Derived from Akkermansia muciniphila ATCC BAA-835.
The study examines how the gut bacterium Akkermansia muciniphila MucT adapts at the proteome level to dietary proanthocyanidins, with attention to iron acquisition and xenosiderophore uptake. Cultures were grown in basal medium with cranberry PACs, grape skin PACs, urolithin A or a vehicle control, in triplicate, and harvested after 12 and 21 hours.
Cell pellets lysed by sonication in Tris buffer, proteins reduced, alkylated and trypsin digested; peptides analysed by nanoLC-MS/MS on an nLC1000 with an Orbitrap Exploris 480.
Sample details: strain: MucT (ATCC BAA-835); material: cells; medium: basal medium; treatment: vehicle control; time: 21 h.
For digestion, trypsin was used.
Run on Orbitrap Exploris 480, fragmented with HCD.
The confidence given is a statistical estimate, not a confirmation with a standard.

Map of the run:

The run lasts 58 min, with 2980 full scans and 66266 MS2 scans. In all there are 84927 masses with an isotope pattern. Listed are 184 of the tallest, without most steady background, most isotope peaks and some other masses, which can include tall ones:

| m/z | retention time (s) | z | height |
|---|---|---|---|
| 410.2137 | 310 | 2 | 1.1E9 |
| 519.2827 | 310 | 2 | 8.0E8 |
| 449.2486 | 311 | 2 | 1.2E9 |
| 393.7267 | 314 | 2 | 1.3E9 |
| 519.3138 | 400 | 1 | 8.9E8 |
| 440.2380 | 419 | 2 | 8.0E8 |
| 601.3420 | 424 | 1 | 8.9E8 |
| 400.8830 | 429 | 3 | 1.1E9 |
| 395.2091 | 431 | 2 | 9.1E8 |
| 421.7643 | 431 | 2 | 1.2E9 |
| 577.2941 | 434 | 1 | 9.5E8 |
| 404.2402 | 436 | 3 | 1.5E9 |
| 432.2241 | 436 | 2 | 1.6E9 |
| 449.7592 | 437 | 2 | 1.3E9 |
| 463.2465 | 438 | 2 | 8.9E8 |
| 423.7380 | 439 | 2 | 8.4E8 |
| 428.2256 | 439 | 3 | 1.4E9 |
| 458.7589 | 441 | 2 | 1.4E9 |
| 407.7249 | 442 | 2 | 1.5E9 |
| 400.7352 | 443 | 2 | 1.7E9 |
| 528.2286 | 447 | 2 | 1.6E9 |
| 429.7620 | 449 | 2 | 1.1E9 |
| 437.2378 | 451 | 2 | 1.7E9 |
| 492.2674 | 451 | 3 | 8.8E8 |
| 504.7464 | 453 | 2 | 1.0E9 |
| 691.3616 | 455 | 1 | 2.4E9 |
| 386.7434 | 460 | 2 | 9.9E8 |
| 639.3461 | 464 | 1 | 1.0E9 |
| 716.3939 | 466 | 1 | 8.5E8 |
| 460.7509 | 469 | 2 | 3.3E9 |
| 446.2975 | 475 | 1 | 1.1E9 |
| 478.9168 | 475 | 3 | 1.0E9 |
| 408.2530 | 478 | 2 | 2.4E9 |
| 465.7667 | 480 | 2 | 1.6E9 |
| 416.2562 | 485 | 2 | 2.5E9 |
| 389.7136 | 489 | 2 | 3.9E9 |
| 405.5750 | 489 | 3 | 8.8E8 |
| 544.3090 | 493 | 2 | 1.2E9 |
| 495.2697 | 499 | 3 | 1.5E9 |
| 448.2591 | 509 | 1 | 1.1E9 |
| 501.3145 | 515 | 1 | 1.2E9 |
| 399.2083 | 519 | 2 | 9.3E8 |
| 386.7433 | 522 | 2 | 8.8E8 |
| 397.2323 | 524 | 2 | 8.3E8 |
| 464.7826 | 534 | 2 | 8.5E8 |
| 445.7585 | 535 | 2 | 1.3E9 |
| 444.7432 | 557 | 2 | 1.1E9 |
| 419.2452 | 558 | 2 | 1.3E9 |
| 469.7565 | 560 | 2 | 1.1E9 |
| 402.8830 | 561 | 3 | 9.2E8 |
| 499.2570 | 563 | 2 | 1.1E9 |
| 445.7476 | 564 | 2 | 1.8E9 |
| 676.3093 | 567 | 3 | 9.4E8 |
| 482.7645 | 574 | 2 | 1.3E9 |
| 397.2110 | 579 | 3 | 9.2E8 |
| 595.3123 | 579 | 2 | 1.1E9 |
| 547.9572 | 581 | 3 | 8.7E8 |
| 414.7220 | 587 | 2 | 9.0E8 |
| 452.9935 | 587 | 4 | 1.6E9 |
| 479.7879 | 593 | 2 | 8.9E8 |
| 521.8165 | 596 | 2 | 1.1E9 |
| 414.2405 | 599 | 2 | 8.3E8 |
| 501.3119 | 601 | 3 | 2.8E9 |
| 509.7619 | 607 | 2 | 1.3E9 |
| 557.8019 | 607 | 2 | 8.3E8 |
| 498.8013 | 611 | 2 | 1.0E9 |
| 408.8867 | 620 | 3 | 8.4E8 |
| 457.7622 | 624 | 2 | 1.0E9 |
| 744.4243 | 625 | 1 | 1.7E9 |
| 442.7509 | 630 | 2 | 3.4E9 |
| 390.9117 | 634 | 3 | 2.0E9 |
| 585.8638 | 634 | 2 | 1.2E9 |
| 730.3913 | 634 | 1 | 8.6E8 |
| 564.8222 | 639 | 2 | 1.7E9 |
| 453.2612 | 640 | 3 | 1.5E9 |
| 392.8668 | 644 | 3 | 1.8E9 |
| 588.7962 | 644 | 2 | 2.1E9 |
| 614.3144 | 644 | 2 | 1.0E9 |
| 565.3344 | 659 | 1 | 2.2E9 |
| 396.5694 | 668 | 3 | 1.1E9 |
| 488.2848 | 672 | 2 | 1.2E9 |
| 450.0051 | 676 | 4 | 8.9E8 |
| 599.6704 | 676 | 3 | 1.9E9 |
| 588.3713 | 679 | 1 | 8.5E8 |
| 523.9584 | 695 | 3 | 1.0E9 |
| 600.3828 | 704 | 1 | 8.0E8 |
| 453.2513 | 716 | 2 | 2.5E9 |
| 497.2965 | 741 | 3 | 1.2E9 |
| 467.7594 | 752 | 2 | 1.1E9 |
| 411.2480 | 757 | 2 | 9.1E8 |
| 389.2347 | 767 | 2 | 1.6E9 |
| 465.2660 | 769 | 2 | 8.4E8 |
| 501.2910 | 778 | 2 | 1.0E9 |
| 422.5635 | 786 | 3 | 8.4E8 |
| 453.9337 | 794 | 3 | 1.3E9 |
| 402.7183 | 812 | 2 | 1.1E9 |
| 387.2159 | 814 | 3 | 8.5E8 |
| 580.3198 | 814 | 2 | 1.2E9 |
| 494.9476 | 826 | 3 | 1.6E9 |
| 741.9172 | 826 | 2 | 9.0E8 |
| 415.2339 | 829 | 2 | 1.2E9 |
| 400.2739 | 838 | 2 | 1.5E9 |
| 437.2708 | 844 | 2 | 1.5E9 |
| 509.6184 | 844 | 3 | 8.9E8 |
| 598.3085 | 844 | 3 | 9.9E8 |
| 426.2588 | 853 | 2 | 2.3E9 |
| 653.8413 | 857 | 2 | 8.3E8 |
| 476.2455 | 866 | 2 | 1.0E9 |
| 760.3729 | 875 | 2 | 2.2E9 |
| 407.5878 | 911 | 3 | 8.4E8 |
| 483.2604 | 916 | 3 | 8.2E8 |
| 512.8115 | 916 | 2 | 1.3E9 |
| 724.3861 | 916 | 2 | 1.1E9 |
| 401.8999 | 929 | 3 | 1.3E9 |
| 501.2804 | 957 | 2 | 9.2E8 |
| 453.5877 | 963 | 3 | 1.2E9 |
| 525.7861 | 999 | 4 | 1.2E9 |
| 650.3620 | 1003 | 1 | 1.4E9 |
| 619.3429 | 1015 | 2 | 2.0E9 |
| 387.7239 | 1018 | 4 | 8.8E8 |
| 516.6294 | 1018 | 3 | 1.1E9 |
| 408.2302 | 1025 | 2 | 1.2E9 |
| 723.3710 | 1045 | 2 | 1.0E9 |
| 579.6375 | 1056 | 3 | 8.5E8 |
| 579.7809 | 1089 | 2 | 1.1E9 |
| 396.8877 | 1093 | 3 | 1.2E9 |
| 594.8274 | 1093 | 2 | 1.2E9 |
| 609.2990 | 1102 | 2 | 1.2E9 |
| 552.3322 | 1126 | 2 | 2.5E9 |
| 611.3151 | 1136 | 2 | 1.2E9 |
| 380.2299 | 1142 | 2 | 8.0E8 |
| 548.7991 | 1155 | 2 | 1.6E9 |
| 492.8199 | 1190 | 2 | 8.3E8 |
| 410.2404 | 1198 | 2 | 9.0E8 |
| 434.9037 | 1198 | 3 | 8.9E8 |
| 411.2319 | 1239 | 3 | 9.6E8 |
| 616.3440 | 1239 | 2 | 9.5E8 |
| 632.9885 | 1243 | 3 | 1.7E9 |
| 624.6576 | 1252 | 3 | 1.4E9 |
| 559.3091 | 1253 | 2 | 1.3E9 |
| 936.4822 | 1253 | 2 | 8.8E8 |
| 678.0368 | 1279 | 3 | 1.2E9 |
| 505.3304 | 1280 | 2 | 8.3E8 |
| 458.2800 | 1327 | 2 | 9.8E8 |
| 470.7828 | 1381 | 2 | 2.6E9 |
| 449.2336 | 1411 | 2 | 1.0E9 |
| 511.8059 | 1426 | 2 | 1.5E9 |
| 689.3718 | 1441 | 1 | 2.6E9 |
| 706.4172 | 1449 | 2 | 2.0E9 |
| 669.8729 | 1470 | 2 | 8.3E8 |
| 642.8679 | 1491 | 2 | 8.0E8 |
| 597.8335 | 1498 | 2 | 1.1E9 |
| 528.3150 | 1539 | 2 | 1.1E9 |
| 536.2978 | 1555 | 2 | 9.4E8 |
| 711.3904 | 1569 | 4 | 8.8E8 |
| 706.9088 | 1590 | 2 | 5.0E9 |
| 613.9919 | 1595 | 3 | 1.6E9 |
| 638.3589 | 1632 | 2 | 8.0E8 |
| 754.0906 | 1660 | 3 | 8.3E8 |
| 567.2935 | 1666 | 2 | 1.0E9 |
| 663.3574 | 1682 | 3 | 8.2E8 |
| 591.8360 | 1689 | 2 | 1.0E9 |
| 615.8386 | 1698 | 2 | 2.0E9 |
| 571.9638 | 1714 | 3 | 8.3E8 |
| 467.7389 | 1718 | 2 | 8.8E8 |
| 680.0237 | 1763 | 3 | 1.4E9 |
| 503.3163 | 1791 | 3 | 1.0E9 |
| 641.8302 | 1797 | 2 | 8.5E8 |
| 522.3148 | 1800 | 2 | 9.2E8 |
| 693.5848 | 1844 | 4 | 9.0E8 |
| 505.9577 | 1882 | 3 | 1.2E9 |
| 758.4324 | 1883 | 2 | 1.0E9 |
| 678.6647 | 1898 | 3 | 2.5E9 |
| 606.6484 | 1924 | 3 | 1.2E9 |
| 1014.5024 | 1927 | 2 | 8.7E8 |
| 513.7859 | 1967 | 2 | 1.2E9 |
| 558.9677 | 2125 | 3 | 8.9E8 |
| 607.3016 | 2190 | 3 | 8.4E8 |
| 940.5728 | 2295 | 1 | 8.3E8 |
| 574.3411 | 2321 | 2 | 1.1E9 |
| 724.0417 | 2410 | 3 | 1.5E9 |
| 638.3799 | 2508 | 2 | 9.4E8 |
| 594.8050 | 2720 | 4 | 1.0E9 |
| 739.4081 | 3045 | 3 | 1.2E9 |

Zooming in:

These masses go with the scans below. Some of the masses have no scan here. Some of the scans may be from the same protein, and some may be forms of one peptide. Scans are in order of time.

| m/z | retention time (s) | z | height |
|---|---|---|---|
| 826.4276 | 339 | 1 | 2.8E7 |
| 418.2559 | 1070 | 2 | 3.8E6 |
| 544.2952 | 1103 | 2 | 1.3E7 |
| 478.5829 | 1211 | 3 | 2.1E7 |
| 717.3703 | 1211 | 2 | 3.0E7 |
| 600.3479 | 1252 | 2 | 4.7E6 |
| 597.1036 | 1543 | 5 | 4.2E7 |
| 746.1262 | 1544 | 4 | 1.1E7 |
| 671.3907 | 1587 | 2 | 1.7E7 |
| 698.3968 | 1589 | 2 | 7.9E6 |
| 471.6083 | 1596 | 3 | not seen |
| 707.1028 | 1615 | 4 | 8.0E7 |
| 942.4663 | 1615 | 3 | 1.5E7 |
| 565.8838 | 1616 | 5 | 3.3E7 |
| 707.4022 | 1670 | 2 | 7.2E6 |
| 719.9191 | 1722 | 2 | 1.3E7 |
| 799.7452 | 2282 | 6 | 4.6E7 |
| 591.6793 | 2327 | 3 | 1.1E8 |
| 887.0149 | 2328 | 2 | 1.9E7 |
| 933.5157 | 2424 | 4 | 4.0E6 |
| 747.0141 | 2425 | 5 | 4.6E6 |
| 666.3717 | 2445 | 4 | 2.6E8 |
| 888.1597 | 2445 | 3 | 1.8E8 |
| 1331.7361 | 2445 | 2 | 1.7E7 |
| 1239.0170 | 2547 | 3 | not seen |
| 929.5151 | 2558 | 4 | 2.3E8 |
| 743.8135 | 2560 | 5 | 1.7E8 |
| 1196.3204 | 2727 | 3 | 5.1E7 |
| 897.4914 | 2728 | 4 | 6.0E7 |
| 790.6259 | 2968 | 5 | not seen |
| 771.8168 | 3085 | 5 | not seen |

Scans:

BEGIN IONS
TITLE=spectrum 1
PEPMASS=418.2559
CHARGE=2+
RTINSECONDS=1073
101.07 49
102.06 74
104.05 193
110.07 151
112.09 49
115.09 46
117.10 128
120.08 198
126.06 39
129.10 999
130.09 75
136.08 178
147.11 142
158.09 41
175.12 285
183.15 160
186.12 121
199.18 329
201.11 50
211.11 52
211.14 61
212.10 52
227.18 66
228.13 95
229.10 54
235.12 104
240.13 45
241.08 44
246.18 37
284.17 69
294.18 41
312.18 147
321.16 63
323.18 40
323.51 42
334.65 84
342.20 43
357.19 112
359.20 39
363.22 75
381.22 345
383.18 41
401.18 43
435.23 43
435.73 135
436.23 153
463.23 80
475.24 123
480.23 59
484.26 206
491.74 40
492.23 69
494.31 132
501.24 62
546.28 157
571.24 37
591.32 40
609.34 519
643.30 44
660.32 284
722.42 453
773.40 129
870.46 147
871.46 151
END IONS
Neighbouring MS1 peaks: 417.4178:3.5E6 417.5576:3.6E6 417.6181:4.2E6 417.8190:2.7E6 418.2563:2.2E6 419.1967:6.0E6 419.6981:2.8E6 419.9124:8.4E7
What each peak is:
110.07,imm. H
129.10,y1-H2O
130.09,y1-NH3
147.11,y1
199.18,a2
227.18,b2
284.17,y2
342.20,b3
363.22,y3-H2O
381.22,y3
494.31,y4
591.32,y5-H2O
609.34,y5
722.42,y6
Match: ILDLPHK (high, 99%)

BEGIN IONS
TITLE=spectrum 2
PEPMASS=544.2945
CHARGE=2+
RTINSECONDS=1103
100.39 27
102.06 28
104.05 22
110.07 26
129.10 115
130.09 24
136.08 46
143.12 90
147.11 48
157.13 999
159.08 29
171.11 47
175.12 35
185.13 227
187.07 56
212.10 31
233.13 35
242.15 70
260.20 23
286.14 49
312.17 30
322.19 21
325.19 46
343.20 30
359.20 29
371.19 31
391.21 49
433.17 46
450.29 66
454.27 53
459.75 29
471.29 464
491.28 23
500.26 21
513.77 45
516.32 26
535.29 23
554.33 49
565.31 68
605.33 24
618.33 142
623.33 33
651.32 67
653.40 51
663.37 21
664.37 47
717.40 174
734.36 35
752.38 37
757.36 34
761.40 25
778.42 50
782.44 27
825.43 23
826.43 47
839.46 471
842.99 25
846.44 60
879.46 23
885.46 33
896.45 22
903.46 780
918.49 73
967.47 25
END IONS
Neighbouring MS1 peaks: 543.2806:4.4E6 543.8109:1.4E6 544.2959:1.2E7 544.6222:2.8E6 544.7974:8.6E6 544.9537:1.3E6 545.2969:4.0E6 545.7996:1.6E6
What each peak is:
102.06,imm. E
104.05,imm. M
129.10,y1-H2O
130.09,y1-NH3
143.12,IG-CO internal
147.11,y1
157.13,a2
159.08,GE-CO internal
171.11,IG internal
185.13,b2
187.07,GE internal
212.10,PN internal
242.15,b3
260.20,y2
286.14,GEV internal
325.19,PNL internal
343.20,a4
359.20,y6++
371.19,b4
433.17,GEVM[Oxidation] internal
454.27,y4-NH3
471.29,y4
500.26,y9-NH3++
535.29,precursor-H2O++
554.33,y5-CH4SO
618.33,y5
653.40,y6-CH4SO
717.40,y6
782.44,y7-CH4SO
839.46,y8-CH4SO
846.44,y7
885.46,y8-H2O
903.46,y8
Match: AIGEVM[Oxidation]PNLK (high, 99%)
Another precursor seems to contribute: YRAPYTTNVDFRK [z=3] - b3 391.21, y3 450.29, y4 565.31, b5 651.32, y6 778.42, y7 879.46, b8 967.47

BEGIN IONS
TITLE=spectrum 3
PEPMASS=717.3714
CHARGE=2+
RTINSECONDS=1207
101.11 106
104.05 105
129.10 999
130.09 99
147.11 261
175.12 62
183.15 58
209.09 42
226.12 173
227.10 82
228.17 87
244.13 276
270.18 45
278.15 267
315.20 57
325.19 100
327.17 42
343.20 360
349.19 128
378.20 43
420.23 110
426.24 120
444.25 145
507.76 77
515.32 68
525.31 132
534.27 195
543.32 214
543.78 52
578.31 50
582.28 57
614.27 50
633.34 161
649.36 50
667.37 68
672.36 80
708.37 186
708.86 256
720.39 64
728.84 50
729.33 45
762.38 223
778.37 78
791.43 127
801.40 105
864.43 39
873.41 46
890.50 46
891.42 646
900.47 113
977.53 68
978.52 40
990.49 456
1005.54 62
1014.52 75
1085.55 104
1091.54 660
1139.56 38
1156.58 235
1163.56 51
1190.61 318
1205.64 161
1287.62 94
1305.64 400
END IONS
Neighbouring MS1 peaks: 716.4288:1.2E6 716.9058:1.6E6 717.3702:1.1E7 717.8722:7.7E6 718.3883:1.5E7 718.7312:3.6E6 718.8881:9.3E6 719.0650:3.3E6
What each peak is:
101.11,a1
104.05,imm. M
129.10,y1-H2O
130.09,y1-NH3
147.11,y1
226.12,b2-H2O
227.10,b2-NH3
244.13,b2
278.15,y2
315.20,a3
325.19,b3-H2O
343.20,b3
349.19,y3
420.23,y4
426.24,b4-H2O
444.25,b4
507.76,b9++
515.32,a5
525.31,b5-H2O
534.27,y5
543.32,b5
633.34,y6
672.36,b6
708.37,precursor-H2O++
708.86,precursor-NH3++
762.38,y7
801.40,b7
873.41,y8-H2O
891.42,y8
900.47,b8
990.49,y9
1014.52,b9
1085.55,b10
1091.54,y10
1139.56,b11-NH3
1156.58,b11
1190.61,y11
1287.62,b12
1305.64,y12
Match: KDVTVEEVNAAMK (high, 99%)

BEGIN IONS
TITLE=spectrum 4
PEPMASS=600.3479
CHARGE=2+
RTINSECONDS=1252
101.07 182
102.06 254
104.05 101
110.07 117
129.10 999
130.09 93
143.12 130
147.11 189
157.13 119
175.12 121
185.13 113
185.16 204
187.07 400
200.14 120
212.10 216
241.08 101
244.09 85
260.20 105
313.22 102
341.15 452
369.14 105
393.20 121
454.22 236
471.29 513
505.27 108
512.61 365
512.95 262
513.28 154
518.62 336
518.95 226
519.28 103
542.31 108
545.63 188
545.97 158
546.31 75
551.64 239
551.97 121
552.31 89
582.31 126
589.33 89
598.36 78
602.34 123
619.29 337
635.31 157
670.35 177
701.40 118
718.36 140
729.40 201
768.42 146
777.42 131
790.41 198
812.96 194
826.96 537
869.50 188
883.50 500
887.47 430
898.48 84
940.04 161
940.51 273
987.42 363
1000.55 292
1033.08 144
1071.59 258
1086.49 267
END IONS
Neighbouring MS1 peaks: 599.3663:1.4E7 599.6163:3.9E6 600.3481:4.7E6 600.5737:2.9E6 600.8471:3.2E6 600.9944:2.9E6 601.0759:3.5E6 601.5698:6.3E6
Compared with scan 2, this peptide measures about 112.11 Da heavier. Recurring here: that scan's y1, y2 and y4.
What each peak is:
102.06,imm. E
104.05,imm. M
129.10,y1-H2O
130.09,y1-NH3
147.11,y1
200.14,b2
260.20,y2
313.22,b3
471.29,y4
598.36,b6
602.34,y5
701.40,y6
729.40,b7
887.47,y8
1000.55,y9
1071.59,y10
Match: KAIGEVMPNLK (high, 99%)

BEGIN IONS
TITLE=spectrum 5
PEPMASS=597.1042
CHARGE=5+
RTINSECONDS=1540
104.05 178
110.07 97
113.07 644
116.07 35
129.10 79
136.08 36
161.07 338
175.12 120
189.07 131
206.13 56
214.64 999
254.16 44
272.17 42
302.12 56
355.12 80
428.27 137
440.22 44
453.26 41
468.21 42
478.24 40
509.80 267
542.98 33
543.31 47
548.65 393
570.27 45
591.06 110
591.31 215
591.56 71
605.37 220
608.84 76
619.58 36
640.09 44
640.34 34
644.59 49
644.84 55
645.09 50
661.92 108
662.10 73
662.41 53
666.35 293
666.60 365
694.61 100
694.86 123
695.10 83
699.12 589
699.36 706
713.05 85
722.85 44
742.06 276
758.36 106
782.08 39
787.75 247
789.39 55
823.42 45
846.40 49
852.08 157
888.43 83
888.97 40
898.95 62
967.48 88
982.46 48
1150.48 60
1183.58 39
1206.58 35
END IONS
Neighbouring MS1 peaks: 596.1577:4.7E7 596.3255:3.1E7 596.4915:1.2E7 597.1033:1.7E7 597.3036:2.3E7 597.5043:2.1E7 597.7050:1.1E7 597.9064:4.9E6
What each peak is:
104.05,imm. M
110.07,imm. H
136.08,imm. Y
161.07,a2
175.12,y1
189.07,b2
206.13,y3-NH3++
214.64,y3++
254.16,PR internal
428.27,y3
453.26,y7++
478.24,PHKD internal
509.80,y8++
543.31,y4
548.65,y13+++
713.05,y17+++
742.06,y18+++
787.75,y19+++
852.08,b22+++
982.46,b17++
Match: GMMSTIHSYTNDQRILDLPHKDPRR (fairly high, 90%)

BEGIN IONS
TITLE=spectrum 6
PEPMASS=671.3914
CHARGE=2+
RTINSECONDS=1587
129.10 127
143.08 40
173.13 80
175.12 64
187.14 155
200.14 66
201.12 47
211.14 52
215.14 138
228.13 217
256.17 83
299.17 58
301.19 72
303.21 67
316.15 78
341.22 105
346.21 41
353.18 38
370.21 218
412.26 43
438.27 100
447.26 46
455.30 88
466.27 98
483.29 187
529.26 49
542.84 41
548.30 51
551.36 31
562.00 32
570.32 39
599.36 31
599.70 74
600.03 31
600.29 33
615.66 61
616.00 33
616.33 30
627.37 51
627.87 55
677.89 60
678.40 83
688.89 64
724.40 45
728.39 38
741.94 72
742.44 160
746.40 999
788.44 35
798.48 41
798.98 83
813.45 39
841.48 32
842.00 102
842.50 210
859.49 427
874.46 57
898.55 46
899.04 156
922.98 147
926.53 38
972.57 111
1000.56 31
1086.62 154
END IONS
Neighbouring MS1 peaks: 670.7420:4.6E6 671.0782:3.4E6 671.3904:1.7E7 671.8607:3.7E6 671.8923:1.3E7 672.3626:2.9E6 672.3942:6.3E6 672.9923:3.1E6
What each peak is:
129.10,y1-H2O
143.08,b2
200.14,y2-H2O
201.12,y2-NH3
211.14,IP internal
228.13,IN internal
256.17,b3
299.17,AIN internal
341.22,INI internal
346.21,y4
353.18,b4-NH3
370.21,b4
412.26,AINI internal
438.27,NIIP internal
447.26,y5
455.30,a5
466.27,b5-NH3
483.29,b5
529.26,PTTTGA internal
548.30,y6
728.39,y8-H2O
746.40,y8
841.48,y9-H2O
859.49,y9
972.57,y10
1086.62,y11
Match: AAINIIPTTTGAAK (high, 99%)

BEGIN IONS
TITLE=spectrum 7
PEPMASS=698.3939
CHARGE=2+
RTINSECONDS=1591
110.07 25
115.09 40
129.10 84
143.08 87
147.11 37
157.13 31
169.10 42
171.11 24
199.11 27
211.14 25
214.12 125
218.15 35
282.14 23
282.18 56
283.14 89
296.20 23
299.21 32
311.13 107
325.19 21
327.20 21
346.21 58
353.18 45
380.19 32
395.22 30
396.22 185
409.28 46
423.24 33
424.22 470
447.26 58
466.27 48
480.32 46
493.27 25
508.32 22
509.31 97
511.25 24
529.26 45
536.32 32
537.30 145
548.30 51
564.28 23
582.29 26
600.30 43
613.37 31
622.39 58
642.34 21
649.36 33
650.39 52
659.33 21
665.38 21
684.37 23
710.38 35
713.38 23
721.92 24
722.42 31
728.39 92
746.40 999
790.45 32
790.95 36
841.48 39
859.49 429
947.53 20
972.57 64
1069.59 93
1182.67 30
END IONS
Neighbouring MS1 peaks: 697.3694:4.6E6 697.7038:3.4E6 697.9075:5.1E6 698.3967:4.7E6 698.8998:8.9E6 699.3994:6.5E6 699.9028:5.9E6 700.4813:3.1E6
Compared with scan 6, the neutral mass is about 54.01 Da heavier. Recurring here: scan 6's b2, y4, y5, y6, y8, y9 and y10. Moved by the same mass: that scan's b4 to 424.22 (b5 here), b5 to 537.30 (b6 here).
What each peak is:
115.09,a2
129.10,y1-H2O
143.08,b2
147.11,y1
171.11,PT-CO internal
199.11,PT internal
211.14,IP internal
214.12,b3
218.15,y2
282.14,AIN[Ammonia-loss] internal
299.21,a4
327.20,b4
346.21,y4
353.18,AAIN[Ammonia-loss] internal
396.22,a5
424.22,b5
447.26,y5
509.31,a6
529.26,PTTTGA internal
537.30,b6
548.30,y6
622.39,a7
650.39,b7
728.39,y8-H2O
746.40,y8
841.48,y9-H2O
859.49,y9
972.57,y10
1069.59,y11
1182.67,y12
Match: AAAIN[Ammonia-loss]IIPTTTGAAK (fairly high, 90%)

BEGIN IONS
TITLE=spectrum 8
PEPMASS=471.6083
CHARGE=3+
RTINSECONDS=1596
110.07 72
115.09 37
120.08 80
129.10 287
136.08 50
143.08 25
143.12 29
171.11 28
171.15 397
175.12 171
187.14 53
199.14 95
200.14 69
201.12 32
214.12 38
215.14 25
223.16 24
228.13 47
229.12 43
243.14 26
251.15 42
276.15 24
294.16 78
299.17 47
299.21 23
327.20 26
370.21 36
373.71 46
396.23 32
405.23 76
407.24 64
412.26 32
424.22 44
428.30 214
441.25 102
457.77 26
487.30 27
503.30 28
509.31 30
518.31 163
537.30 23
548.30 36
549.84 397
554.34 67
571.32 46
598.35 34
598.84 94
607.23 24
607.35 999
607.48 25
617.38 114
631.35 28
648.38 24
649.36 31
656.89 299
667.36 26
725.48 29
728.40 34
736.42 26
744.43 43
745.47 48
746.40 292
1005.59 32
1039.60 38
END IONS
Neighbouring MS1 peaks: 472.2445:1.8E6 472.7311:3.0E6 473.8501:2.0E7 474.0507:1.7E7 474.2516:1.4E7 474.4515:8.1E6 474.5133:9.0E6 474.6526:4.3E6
Relative to scan 7, the neutral mass is about 17.03 Da heavier. Shared peaks include scan 7's b2, b3, b4, y6 and y8. Moved by the same mass: that scan's b5 to 441.25, b6 to 554.34.
What each peak is:
115.09,a2
129.10,y1-H2O
143.08,b2
200.14,y2-H2O
201.12,y2-NH3
214.12,b3
299.21,a4
327.20,b4
373.71,y8++
424.22,b5-NH3
441.25,b5
537.30,b6-NH3
548.30,y6
554.34,b6
631.35,y7-H2O
649.36,y7
728.40,y8-H2O
746.40,y8
Match: AAAINIIPTTTGAAK (high, 99%)

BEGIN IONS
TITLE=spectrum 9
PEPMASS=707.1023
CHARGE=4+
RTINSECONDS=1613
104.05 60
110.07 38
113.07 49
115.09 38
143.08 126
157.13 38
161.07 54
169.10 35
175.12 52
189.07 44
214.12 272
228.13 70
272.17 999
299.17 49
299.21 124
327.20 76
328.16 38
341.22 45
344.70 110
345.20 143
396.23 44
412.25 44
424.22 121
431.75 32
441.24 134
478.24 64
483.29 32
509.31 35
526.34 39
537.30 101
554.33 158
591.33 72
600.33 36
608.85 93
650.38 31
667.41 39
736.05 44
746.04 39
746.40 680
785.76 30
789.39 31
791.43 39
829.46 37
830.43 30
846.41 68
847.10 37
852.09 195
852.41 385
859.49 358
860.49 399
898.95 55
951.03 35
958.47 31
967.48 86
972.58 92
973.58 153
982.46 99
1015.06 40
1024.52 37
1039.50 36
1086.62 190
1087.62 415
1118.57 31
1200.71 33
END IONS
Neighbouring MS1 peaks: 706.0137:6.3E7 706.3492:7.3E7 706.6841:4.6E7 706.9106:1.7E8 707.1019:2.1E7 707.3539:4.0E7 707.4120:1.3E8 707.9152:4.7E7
Compared with scan 5, the neutral mass is about 156.10 Da lighter. Shared peaks include scan 5's b2, b17++, b22+++ and y1. Shifted by that mass, divided by the ion's charge: scan 5's y3 to 272.17 (y2 here), y8++ to 431.75 (y7++ here).
What each peak is:
104.05,imm. M
110.07,imm. H
161.07,a2
175.12,y1
189.07,b2
272.17,y2
431.75,y7++
478.24,PHKD internal
852.09,b22+++
982.46,b17++
Match: GMMSTIHSYTNDQRILDLPHKDPR (low, 60%)
Another precursor seems to contribute: AAAINIIPTTTGAAK [z=2] - b2 143.08, b3 214.12, b4 327.20, b5 441.24, b6 554.33, b7 667.41, y8 746.40, y9 859.49, y10 972.58, y11 1086.62

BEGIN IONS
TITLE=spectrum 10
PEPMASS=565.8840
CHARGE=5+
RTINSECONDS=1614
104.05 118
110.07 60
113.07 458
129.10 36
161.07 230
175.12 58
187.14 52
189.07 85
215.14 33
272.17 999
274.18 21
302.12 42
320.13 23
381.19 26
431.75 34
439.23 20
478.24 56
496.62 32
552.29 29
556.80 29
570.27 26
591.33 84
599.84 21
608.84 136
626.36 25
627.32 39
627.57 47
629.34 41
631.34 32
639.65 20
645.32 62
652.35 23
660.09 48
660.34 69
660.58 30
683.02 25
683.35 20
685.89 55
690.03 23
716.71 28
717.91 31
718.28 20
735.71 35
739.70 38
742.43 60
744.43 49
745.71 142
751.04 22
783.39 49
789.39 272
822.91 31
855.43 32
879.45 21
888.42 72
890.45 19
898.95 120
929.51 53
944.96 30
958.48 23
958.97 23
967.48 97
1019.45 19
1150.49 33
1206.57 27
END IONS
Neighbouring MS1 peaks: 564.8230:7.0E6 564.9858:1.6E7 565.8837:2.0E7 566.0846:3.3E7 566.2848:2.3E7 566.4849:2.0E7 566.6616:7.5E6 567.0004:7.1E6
Against scan 5, this peptide measures about 156.10 Da lighter. The peaks in common include scan 5's b2 and y1. Shifted by that mass, divided by the ion's charge: scan 5's y3 to 272.17 (y2 here), y8++ to 431.75 (y7++ here), y13+++ to 496.62 (y12+++ here), y18+++ to 690.03 (y17+++ here), y19+++ to 735.71 (y18+++ here).
What each peak is:
104.05,imm. M
110.07,imm. H
161.07,a2
175.12,y1
189.07,b2
272.17,y2
302.12,MST-H2O internal
320.13,MST internal
381.19,HKD internal
431.75,y7++
439.23,STIH internal
478.24,PHKD internal
496.62,y12+++
652.35,y5
690.03,y17+++
735.71,y18+++
744.43,y12++
Match: GMMSTIHSYTNDQRILDLPHKDPR (fairly high, 90%)

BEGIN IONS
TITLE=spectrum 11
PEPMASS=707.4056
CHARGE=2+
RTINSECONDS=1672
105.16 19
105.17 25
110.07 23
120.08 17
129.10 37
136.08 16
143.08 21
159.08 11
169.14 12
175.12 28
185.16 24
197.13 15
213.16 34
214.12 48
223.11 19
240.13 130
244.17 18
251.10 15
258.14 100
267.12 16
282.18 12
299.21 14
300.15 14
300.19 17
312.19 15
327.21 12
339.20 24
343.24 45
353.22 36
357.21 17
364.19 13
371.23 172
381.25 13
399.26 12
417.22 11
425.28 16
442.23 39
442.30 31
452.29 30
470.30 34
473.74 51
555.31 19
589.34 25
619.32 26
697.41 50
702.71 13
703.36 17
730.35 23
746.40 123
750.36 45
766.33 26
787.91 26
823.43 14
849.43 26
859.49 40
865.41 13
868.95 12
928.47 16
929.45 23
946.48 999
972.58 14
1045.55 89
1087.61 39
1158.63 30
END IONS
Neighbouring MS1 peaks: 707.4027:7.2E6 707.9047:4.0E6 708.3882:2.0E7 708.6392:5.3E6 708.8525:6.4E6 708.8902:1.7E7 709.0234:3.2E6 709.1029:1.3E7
Against scan 8, this peptide measures about 0.99 Da heavier. Recurring here: that scan's b2, b3, b4 and y8. Shifted by that mass: scan 8's b5 to 442.23.
What each peak is:
129.10,y1-H2O
143.08,b2
214.12,b3
299.21,a4
327.21,b4
442.23,b5
555.31,b6
746.40,y8
859.49,y9
1087.61,y11
Match: AAAIN[Deamidated]IIPTTTGAAK (medium, 65%)

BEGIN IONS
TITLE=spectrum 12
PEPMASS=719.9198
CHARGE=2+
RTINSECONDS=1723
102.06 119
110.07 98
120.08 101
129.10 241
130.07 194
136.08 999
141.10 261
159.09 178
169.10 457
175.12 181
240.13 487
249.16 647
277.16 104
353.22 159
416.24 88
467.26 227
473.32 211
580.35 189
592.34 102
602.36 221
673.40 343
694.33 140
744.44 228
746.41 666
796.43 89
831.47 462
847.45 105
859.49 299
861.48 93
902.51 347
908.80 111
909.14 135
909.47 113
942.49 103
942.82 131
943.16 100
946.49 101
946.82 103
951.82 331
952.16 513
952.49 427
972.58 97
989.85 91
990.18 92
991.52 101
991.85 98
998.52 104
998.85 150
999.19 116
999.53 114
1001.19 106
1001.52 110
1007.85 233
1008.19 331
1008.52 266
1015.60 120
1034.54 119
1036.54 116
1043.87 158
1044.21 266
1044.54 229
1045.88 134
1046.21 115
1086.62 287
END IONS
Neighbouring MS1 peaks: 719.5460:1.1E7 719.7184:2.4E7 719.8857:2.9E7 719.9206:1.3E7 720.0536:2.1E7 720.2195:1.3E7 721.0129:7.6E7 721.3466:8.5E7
What each peak is:
129.10,y1-H2O
141.10,a2
169.10,b2
240.13,b3
353.22,b4
467.26,b5
580.35,b6
746.41,y8
859.49,y9
972.58,y10
1086.62,y11
Match: [Delta:H(2)C(2)]-AAAINIIPTTTGAAK (low, 40%)

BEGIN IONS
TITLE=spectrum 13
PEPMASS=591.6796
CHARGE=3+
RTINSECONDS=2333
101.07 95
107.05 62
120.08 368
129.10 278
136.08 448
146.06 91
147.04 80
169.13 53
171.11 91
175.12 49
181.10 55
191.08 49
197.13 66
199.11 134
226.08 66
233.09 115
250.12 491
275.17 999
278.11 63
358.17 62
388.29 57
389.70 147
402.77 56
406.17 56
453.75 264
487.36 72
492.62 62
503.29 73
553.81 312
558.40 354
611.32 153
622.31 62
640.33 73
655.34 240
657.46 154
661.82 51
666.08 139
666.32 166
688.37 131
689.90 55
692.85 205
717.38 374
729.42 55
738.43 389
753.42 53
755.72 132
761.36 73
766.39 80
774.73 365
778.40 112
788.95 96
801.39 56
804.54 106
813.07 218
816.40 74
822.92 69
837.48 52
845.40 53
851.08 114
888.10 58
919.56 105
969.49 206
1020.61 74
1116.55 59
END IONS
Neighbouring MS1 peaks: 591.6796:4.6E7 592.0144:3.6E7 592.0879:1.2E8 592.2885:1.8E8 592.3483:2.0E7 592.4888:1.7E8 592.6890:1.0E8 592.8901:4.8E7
What each peak is:
120.08,imm. F
129.10,y1-H2O
169.13,a2
197.13,b2
388.29,y3
402.77,y7++
487.36,y4
492.62,y14+++
558.40,y5
640.33,b7
689.90,y13++
729.42,y14-H2O++
738.43,y14++
753.42,b8
788.95,y15++
804.54,y7
837.48,y16++
919.56,y8
969.49,b10
1020.61,y9
1116.55,b11
Match: VPTPTGSLTDFVAVLKK (high, 99%)

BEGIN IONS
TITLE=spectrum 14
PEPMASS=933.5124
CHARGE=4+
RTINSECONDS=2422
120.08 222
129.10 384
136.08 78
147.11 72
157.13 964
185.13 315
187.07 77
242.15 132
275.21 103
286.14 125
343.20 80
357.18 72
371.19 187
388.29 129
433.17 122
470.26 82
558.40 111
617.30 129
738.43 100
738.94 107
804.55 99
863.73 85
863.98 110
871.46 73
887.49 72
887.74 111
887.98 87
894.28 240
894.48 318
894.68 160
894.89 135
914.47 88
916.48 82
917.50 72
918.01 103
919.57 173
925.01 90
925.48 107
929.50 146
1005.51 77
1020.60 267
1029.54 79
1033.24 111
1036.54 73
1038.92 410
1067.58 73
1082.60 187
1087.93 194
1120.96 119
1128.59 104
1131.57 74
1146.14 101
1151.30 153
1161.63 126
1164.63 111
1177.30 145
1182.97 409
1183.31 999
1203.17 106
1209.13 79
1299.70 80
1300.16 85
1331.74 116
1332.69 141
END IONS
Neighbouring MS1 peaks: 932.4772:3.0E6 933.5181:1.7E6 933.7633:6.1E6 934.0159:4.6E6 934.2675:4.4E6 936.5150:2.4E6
Compared with scan 2, the neutral mass is about 2643.45 Da heavier. Recurring here: that scan's b2, b3, b4 and y1.
What each peak is:
120.08,imm. F
129.10,y1-H2O
147.11,y1
157.13,a2
185.13,b2
187.07,GE internal
242.15,b3
275.21,y2
286.14,GEV internal
357.18,TPTG internal
371.19,b4
388.29,y3
470.26,b5
558.40,y5
617.30,b6
738.43,y14++
738.94,y14++ M+1
804.55,y7
887.49,y34++++
887.74,y34++++ M+1
919.57,y8
1020.60,y9
1029.54,b20++
1038.92,y30+++
1087.93,y31+++
1120.96,y32+++
1128.59,b22++
1146.14,y22++
1182.97,y34+++
1183.31,y34+++ M+1
1203.17,y23++
1331.74,y26++
Match: AIGEVM[Oxidation]PNLKGSLNGASFRVPTPTGSLTDFVAVLKK (high, 99%)

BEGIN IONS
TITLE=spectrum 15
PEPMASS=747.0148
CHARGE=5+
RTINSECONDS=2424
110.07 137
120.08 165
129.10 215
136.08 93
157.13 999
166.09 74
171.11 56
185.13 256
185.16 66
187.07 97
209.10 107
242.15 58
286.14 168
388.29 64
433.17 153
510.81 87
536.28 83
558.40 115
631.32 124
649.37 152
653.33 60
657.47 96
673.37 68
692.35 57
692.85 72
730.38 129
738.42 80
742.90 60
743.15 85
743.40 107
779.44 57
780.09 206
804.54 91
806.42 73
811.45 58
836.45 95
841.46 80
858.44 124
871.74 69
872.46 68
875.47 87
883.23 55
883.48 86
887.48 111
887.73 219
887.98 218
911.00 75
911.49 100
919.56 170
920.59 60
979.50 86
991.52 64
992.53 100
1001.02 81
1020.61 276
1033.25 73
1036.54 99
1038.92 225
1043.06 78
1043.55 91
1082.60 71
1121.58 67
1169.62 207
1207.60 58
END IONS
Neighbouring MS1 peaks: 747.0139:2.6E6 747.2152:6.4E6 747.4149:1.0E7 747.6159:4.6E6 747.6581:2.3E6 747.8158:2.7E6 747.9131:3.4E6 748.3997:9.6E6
Same neutral mass as scan 14, in a different charge state and at about the same time. Recurring here: scan 14's b3, y3, y5, y7, y8, y9, y14++ and y30+++.
What each peak is:
120.08,imm. F
129.10,y1-H2O
157.13,a2
185.13,b2
242.15,b3
286.14,GEV internal
388.29,y3
433.17,GEVM[Oxidation] internal
510.81,y9++
558.40,y5
657.47,y6
738.42,y14++
743.40,precursor-H2O^5
804.54,y7
919.56,y8
1020.61,y9
1038.92,y30+++
Match: AIGEVM[Oxidation]PNLKGSLNGASFRVPTPTGSLTDFVAVLKK (fairly high, 90%)

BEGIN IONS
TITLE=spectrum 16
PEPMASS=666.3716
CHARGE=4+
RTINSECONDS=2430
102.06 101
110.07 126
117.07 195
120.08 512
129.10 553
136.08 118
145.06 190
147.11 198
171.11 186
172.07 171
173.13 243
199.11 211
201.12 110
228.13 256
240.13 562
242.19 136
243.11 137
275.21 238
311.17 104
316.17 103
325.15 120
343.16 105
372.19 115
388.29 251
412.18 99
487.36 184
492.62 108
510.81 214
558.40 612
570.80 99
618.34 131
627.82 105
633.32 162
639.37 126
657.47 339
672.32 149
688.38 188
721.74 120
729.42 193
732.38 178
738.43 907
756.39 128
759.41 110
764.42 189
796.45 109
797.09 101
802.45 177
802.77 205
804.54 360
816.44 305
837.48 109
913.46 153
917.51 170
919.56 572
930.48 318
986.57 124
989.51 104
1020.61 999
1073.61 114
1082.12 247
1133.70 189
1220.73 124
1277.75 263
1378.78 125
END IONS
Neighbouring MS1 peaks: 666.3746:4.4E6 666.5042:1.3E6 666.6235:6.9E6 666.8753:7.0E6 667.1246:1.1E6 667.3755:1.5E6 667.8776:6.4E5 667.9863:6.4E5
Against scan 13, this peptide measures about 889.44 Da heavier. Shared peaks include that scan's y4, y5, y7, y8, y9, y14++, y14+++ and y16++.
What each peak is:
117.07,a2
120.08,imm. F
129.10,y1-H2O
145.06,b2
147.11,y1
171.11,VA internal
172.07,NG internal
173.13,SL-CO internal
199.11,PT internal
201.12,SL internal
228.13,LN internal
240.13,b3-H2O
242.19,LK internal
243.11,NGA internal
275.21,y2
343.16,PTGS internal
372.19,b4
388.29,y3
412.18,b5-NH3
487.36,y4
492.62,y14+++
510.81,y9++
558.40,y5
639.37,y12++
657.47,y6
721.74,y20+++
729.42,y14-H2O++
738.43,y14++
756.39,b16-H2O++
764.42,y22+++
802.45,y23+++
804.54,y7
837.48,y16++
919.56,y8
989.51,b10
1020.61,y9
1073.61,y20-NH3++
1082.12,y20++
1133.70,y10
1220.73,y11
1277.75,y12
1378.78,y13
Match: GSLNGASFRVPTPTGSLTDFVAVLKK (high, 99%)

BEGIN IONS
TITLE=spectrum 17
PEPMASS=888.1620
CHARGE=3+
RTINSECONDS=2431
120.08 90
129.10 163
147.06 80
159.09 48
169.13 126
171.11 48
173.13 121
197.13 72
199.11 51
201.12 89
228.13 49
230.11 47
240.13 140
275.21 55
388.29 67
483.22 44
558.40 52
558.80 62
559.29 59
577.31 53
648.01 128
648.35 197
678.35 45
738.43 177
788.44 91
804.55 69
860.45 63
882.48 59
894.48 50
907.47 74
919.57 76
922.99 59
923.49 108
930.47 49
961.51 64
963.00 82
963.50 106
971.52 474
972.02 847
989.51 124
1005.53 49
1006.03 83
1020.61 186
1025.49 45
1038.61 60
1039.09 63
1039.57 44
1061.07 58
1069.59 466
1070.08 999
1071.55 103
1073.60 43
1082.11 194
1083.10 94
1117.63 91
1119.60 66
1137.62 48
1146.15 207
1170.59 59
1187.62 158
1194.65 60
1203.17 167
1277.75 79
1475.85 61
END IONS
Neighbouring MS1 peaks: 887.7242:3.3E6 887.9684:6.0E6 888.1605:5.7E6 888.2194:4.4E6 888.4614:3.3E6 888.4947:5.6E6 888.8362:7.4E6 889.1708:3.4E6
Same neutral mass as scan 16, in a different charge state and at about the same time. Shared peaks include scan 16's b10, y2, y3, y5, y9, y12, y14++ and y20++.
What each peak is:
120.08,imm. F
129.10,y1-H2O
240.13,b3-H2O
275.21,y2
388.29,y3
483.22,b6-NH3
558.40,y5
738.43,y14++
882.48,precursor-NH3+++
971.52,b10-H2O
989.51,b10
1020.61,y9
1038.61,y19++
1073.60,y20-NH3++
1082.11,y20++
1117.63,y21++
1137.62,y22-NH3++
1146.15,y22++
1170.59,b12-NH3
1187.62,b12
1203.17,y23++
1277.75,y12
1475.85,y14
Match: GSLNGASFRVPTPTGSLTDFVAVLKK (high, 99%)

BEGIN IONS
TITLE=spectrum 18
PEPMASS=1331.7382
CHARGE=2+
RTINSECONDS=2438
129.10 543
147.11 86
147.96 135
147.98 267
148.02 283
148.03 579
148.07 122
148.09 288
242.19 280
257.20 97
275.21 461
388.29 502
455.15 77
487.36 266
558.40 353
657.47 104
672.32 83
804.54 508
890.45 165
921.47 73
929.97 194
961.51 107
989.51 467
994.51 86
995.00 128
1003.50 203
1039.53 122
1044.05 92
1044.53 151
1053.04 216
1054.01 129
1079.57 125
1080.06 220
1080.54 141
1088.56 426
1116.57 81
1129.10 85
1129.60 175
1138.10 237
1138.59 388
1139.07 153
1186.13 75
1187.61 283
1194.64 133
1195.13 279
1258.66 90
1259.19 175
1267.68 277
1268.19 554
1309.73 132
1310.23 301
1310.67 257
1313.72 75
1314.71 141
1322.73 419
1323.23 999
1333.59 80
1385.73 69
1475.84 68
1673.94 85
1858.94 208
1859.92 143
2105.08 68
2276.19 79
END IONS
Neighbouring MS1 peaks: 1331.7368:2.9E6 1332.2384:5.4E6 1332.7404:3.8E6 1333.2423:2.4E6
The same neutral mass as scan 17, in a different charge state and at about the same time. Recurring here: scan 17's b10, b12, y2, y3, y5 and y14.
What each peak is:
129.10,y1-H2O
147.11,y1
242.19,LK internal
257.20,y2-H2O
275.21,y2
388.29,y3
487.36,y4
558.40,y5
657.47,y6
804.54,y7
890.45,b9
921.47,b19-NH3++
929.97,b19++
989.51,b10
994.51,b20-H2O++
995.00,b20-NH3++
1003.50,b20++
1044.05,b21-H2O++
1044.53,b21-NH3++
1053.04,b21++
1080.06,b22-NH3++
1088.56,b22++
1129.10,b23-H2O++
1129.60,b23-NH3++
1138.10,b23++
1186.13,b24-NH3++
1187.61,b12
1194.64,b24++
1258.66,b25++
1322.73,precursor-H2O++
1323.23,precursor-NH3++
1385.73,b14
1475.84,y14
1673.94,y16
1858.94,b19
2105.08,b21
Match: GSLNGASFRVPTPTGSLTDFVAVLKK (fairly high, 90%)

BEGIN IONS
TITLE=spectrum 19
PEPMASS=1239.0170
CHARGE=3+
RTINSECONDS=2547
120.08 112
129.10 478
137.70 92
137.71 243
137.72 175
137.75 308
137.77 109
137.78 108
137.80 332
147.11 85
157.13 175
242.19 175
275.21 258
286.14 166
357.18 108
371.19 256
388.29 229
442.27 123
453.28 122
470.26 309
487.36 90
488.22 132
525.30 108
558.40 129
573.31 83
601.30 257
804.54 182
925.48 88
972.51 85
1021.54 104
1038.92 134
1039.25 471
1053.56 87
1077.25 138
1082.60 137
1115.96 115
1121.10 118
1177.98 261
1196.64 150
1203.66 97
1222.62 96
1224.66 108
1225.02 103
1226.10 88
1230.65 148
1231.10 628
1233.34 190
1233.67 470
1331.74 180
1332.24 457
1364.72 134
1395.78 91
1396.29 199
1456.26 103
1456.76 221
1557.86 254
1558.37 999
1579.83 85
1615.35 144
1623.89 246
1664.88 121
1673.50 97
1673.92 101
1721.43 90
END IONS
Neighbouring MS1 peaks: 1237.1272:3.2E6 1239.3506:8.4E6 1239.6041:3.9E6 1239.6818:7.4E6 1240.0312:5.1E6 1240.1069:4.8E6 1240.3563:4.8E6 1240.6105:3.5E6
Relative to scan 14, the neutral mass is about 15.99 Da lighter. Shared peaks include that scan's b4, b5, y1, y2, y3, y5, y7 and y26++. Shifted by that mass, divided by the ion's charge: scan 14's b6 to 601.30, b20++ to 1021.54.
What each peak is:
120.08,imm. F
129.10,y1-H2O
147.11,y1
157.13,a2
275.21,y2
286.14,GEV internal
357.18,TPTG internal
371.19,b4
388.29,y3
442.27,a5
453.28,PNLK internal
470.26,b5
487.36,y4
558.40,y5
573.31,a6
601.30,b6
804.54,y7
925.48,b9
1021.54,b20++
1053.56,b10
1233.34,precursor-NH3+++
1233.67,precursor-NH3+++ M+1
1331.74,y26++
1332.24,y26++ M+1
1395.78,y27++
1396.29,y27++ M+1
1456.26,b29++
1456.76,b29++ M+1
1557.86,y30++
1673.92,y16
Match: AIGEVMPNLKGSLNGASFRVPTPTGSLTDFVAVLKK (fairly high, 90%)

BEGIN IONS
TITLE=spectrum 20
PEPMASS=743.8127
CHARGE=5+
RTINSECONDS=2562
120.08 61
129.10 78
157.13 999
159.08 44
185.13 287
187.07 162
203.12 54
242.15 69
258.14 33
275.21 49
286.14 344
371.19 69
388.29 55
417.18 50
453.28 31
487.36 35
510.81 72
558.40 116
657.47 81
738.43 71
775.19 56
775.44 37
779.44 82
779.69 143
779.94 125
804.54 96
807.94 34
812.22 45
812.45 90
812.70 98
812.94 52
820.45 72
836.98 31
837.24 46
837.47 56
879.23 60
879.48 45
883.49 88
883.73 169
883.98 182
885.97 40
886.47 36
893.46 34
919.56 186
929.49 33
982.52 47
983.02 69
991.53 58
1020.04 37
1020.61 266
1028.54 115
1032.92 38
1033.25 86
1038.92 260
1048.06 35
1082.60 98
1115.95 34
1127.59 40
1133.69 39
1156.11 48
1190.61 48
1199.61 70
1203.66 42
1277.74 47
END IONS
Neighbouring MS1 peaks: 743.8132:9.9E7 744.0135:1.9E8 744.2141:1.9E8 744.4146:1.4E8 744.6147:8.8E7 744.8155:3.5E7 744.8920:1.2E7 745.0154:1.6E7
The same neutral mass as scan 19, at another charge and at about the same time. Recurring here: that scan's b4, y2, y3, y4, y5 and y7.
What each peak is:
120.08,imm. F
129.10,y1-H2O
157.13,a2
159.08,AS internal
185.13,b2
187.07,GE internal
242.15,b3
258.14,GSL internal
275.21,y2
286.14,GEV internal
371.19,b4
388.29,y3
417.18,GEVM internal
453.28,PNLK internal
487.36,y4
510.81,y9++
558.40,y5
657.47,y6
738.43,y14++
779.94,y15-H2O++
804.54,y7
919.56,y8
1020.61,y9
1038.92,y30+++
1082.60,y31+++
1133.69,y10
1277.74,y12
Match: AIGEVMPNLKGSLNGASFRVPTPTGSLTDFVAVLKK (fairly high, 90%)

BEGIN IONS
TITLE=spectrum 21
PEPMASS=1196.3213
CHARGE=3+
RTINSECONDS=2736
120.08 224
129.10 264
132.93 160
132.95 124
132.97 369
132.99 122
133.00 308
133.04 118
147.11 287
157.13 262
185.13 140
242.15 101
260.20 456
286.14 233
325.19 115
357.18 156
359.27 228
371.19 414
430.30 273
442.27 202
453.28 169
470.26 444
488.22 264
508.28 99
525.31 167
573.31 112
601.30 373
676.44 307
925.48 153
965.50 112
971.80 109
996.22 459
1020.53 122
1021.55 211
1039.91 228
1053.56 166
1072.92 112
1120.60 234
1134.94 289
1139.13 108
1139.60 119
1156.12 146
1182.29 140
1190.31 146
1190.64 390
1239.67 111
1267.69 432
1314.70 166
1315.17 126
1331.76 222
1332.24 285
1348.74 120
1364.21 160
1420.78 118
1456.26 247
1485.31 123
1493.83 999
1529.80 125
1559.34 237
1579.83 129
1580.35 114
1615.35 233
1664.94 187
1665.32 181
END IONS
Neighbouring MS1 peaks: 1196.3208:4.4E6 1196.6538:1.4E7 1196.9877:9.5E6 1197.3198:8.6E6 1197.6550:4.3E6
Compared with scan 20, this peptide measures about 128.09 Da lighter. Shared peaks include that scan's b2, b3 and b4. Moved by the same mass: that scan's y4 to 359.27 (y3 here), y5 to 430.30 (y4 here), y7 to 676.44 (y6 here).
What each peak is:
120.08,imm. F
129.10,y1-H2O
147.11,y1
157.13,a2
185.13,b2
242.15,b3
260.20,y2
286.14,GEV internal
325.19,PNL internal
357.18,TPTG internal
359.27,y3
371.19,b4
430.30,y4
442.27,a5
453.28,PNLK internal
470.26,b5
573.31,a6
601.30,b6
676.44,y6
925.48,b9
1021.55,b20++
1120.60,b22++
1134.94,y33+++
1190.31,precursor-H2O+++
1190.64,precursor-NH3+++
1267.69,y25++
1456.26,b29++
1485.31,y29-NH3++
1493.83,y29++
1529.80,b30++
1559.34,y30++
Match: AIGEVMPNLKGSLNGASFRVPTPTGSLTDFVAVLK (fairly high, 90%)

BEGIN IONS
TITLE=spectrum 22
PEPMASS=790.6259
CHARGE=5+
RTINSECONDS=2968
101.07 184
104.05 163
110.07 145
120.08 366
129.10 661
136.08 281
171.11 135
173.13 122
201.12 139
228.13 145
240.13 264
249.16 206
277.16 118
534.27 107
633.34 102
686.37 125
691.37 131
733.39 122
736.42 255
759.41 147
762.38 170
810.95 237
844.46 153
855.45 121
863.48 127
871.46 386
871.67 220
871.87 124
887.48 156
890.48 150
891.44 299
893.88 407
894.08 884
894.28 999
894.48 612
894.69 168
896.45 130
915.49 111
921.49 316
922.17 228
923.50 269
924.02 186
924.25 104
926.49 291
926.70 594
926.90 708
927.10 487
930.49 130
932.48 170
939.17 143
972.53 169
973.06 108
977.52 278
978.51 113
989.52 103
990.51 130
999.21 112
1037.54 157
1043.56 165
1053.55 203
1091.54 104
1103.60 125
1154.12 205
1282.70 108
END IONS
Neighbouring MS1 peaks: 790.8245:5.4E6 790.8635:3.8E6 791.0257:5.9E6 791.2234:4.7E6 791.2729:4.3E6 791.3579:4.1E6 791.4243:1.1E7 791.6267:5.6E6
Compared with scan 16, the neutral mass is about 1286.64 Da heavier. Recurring here: that scan's b10. Moved by the same mass, divided by the ion's charge: scan 16's y9++ to 1154.12 (y21++ here), y12++ to 1282.70 (y24++ here), y14+++ to 921.49 (y26+++ here).
What each peak is:
104.05,imm. M
120.08,imm. F
129.10,y1-H2O
240.13,b3-H2O
534.27,y5
633.34,y6
762.38,y7
855.45,y24+++
887.48,y16++
891.44,y8
921.49,y26+++
972.53,y18++
989.52,b10
990.51,y9
1091.54,y10
1103.60,y20++
1154.12,y21++
1282.70,y24++
Match: GSLNGASFRVPTPTGSLTDFVAVLKKDVTVEEVNAAMK (fairly high, 90%)

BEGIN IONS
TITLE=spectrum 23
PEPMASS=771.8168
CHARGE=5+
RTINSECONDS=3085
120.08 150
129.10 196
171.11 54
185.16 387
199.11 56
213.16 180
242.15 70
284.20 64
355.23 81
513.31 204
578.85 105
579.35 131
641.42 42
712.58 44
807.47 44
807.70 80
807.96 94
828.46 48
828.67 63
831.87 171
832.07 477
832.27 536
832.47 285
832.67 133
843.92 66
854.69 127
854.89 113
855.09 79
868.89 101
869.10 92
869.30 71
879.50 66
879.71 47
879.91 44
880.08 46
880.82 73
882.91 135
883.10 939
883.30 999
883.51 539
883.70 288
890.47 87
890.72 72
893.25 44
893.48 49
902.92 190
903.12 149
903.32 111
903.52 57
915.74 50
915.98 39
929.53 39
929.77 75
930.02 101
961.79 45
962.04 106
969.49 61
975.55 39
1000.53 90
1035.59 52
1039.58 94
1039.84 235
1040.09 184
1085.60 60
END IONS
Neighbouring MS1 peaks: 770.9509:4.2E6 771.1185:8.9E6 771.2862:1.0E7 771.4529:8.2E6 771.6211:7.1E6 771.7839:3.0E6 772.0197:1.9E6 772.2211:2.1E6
What each peak is:
120.08,imm. F
129.10,y1-H2O
843.92,y16++
880.82,b25+++
969.49,b10
1035.59,b20++
Match: VPTPTGSLTDFVAVLKKDVTVEEVNAAMKEAAEGPLK (low, 60%)

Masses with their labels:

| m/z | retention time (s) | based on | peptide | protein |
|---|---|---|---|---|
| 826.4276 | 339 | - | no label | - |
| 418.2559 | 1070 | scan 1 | ILDLPHK | Glyceraldehyde-3-phosphate dehydrogenase (B2UKW7) |
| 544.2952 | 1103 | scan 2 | AIGEVM[Oxidation]PNLK | Glyceraldehyde-3-phosphate dehydrogenase (B2UKW7) |
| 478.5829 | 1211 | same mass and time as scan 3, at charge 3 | KDVTVEEVNAAMK | Glyceraldehyde-3-phosphate dehydrogenase (B2UKW7) |
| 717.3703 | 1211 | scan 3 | KDVTVEEVNAAMK | Glyceraldehyde-3-phosphate dehydrogenase (B2UKW7) |
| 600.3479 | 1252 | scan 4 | KAIGEVMPNLK | Glyceraldehyde-3-phosphate dehydrogenase (B2UKW7) |
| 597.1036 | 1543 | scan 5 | GMMSTIHSYTNDQRILDLPHKDPRR | Glyceraldehyde-3-phosphate dehydrogenase (B2UKW7) |
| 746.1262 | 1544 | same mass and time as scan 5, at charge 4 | GMMSTIHSYTNDQRILDLPHKDPRR | Glyceraldehyde-3-phosphate dehydrogenase (B2UKW7) |
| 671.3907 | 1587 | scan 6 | AAINIIPTTTGAAK | Glyceraldehyde-3-phosphate dehydrogenase (B2UKW7) |
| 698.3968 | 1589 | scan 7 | AAAIN[Ammonia-loss]IIPTTTGAAK | Glyceraldehyde-3-phosphate dehydrogenase (B2UKW7) |
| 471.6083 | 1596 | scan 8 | AAAINIIPTTTGAAK | Glyceraldehyde-3-phosphate dehydrogenase (B2UKW7) |
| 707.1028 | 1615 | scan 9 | GMMSTIHSYTNDQRILDLPHKDPR (uncertain) | Glyceraldehyde-3-phosphate dehydrogenase (B2UKW7), if the peptide is right |
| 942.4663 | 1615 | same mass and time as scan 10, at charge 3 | GMMSTIHSYTNDQRILDLPHKDPR | Glyceraldehyde-3-phosphate dehydrogenase (B2UKW7) |
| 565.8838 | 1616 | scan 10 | GMMSTIHSYTNDQRILDLPHKDPR | Glyceraldehyde-3-phosphate dehydrogenase (B2UKW7) |
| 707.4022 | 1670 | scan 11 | AAAIN[Deamidated]IIPTTTGAAK (uncertain) | Glyceraldehyde-3-phosphate dehydrogenase (B2UKW7), if the peptide is right |
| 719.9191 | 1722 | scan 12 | [Delta:H(2)C(2)]-AAAINIIPTTTGAAK (only a guess) | Glyceraldehyde-3-phosphate dehydrogenase (B2UKW7), if the peptide is right |
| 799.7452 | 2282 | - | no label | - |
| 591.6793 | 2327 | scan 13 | VPTPTGSLTDFVAVLKK | Glyceraldehyde-3-phosphate dehydrogenase (B2UKW7) |
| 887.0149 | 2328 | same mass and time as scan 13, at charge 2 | VPTPTGSLTDFVAVLKK | Glyceraldehyde-3-phosphate dehydrogenase (B2UKW7) |
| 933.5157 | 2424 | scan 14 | AIGEVM[Oxidation]PNLKGSLNGASFRVPTPTGSLTDFVAVLKK | Glyceraldehyde-3-phosphate dehydrogenase (B2UKW7) |
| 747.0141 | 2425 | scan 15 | AIGEVM[Oxidation]PNLKGSLNGASFRVPTPTGSLTDFVAVLKK | Glyceraldehyde-3-phosphate dehydrogenase (B2UKW7) |
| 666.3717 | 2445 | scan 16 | GSLNGASFRVPTPTGSLTDFVAVLKK | Glyceraldehyde-3-phosphate dehydrogenase (B2UKW7) |
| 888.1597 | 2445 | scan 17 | GSLNGASFRVPTPTGSLTDFVAVLKK | Glyceraldehyde-3-phosphate dehydrogenase (B2UKW7) |
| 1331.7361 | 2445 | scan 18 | GSLNGASFRVPTPTGSLTDFVAVLKK | Glyceraldehyde-3-phosphate dehydrogenase (B2UKW7) |
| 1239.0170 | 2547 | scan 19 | AIGEVMPNLKGSLNGASFRVPTPTGSLTDFVAVLKK | Glyceraldehyde-3-phosphate dehydrogenase (B2UKW7) |
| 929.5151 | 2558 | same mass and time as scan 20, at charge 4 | AIGEVMPNLKGSLNGASFRVPTPTGSLTDFVAVLKK | Glyceraldehyde-3-phosphate dehydrogenase (B2UKW7) |
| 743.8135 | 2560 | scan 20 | AIGEVMPNLKGSLNGASFRVPTPTGSLTDFVAVLKK | Glyceraldehyde-3-phosphate dehydrogenase (B2UKW7) |
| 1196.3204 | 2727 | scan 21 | AIGEVMPNLKGSLNGASFRVPTPTGSLTDFVAVLK | Glyceraldehyde-3-phosphate dehydrogenase (B2UKW7) |
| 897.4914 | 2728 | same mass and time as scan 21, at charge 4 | AIGEVMPNLKGSLNGASFRVPTPTGSLTDFVAVLK | Glyceraldehyde-3-phosphate dehydrogenase (B2UKW7) |
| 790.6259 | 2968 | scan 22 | GSLNGASFRVPTPTGSLTDFVAVLKKDVTVEEVNAAMK | Glyceraldehyde-3-phosphate dehydrogenase (B2UKW7) |
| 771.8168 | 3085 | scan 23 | VPTPTGSLTDFVAVLKKDVTVEEVNAAMKEAAEGPLK (uncertain) | Glyceraldehyde-3-phosphate dehydrogenase (B2UKW7), if the peptide is right |

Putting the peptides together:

- Scans 1, 2, 3, 4, 5, 6, 7, 8, 10, 13, 14, 15, 16, 17, 18, 19, 20, 21 and 22: 13 peptides of Glyceraldehyde-3-phosphate dehydrogenase (Amuc_1417, B2UKW7). These scans cover residues 172-196 and 199-261 of its 341 residues. Scans 9, 11, 12 and 23 may belong here too.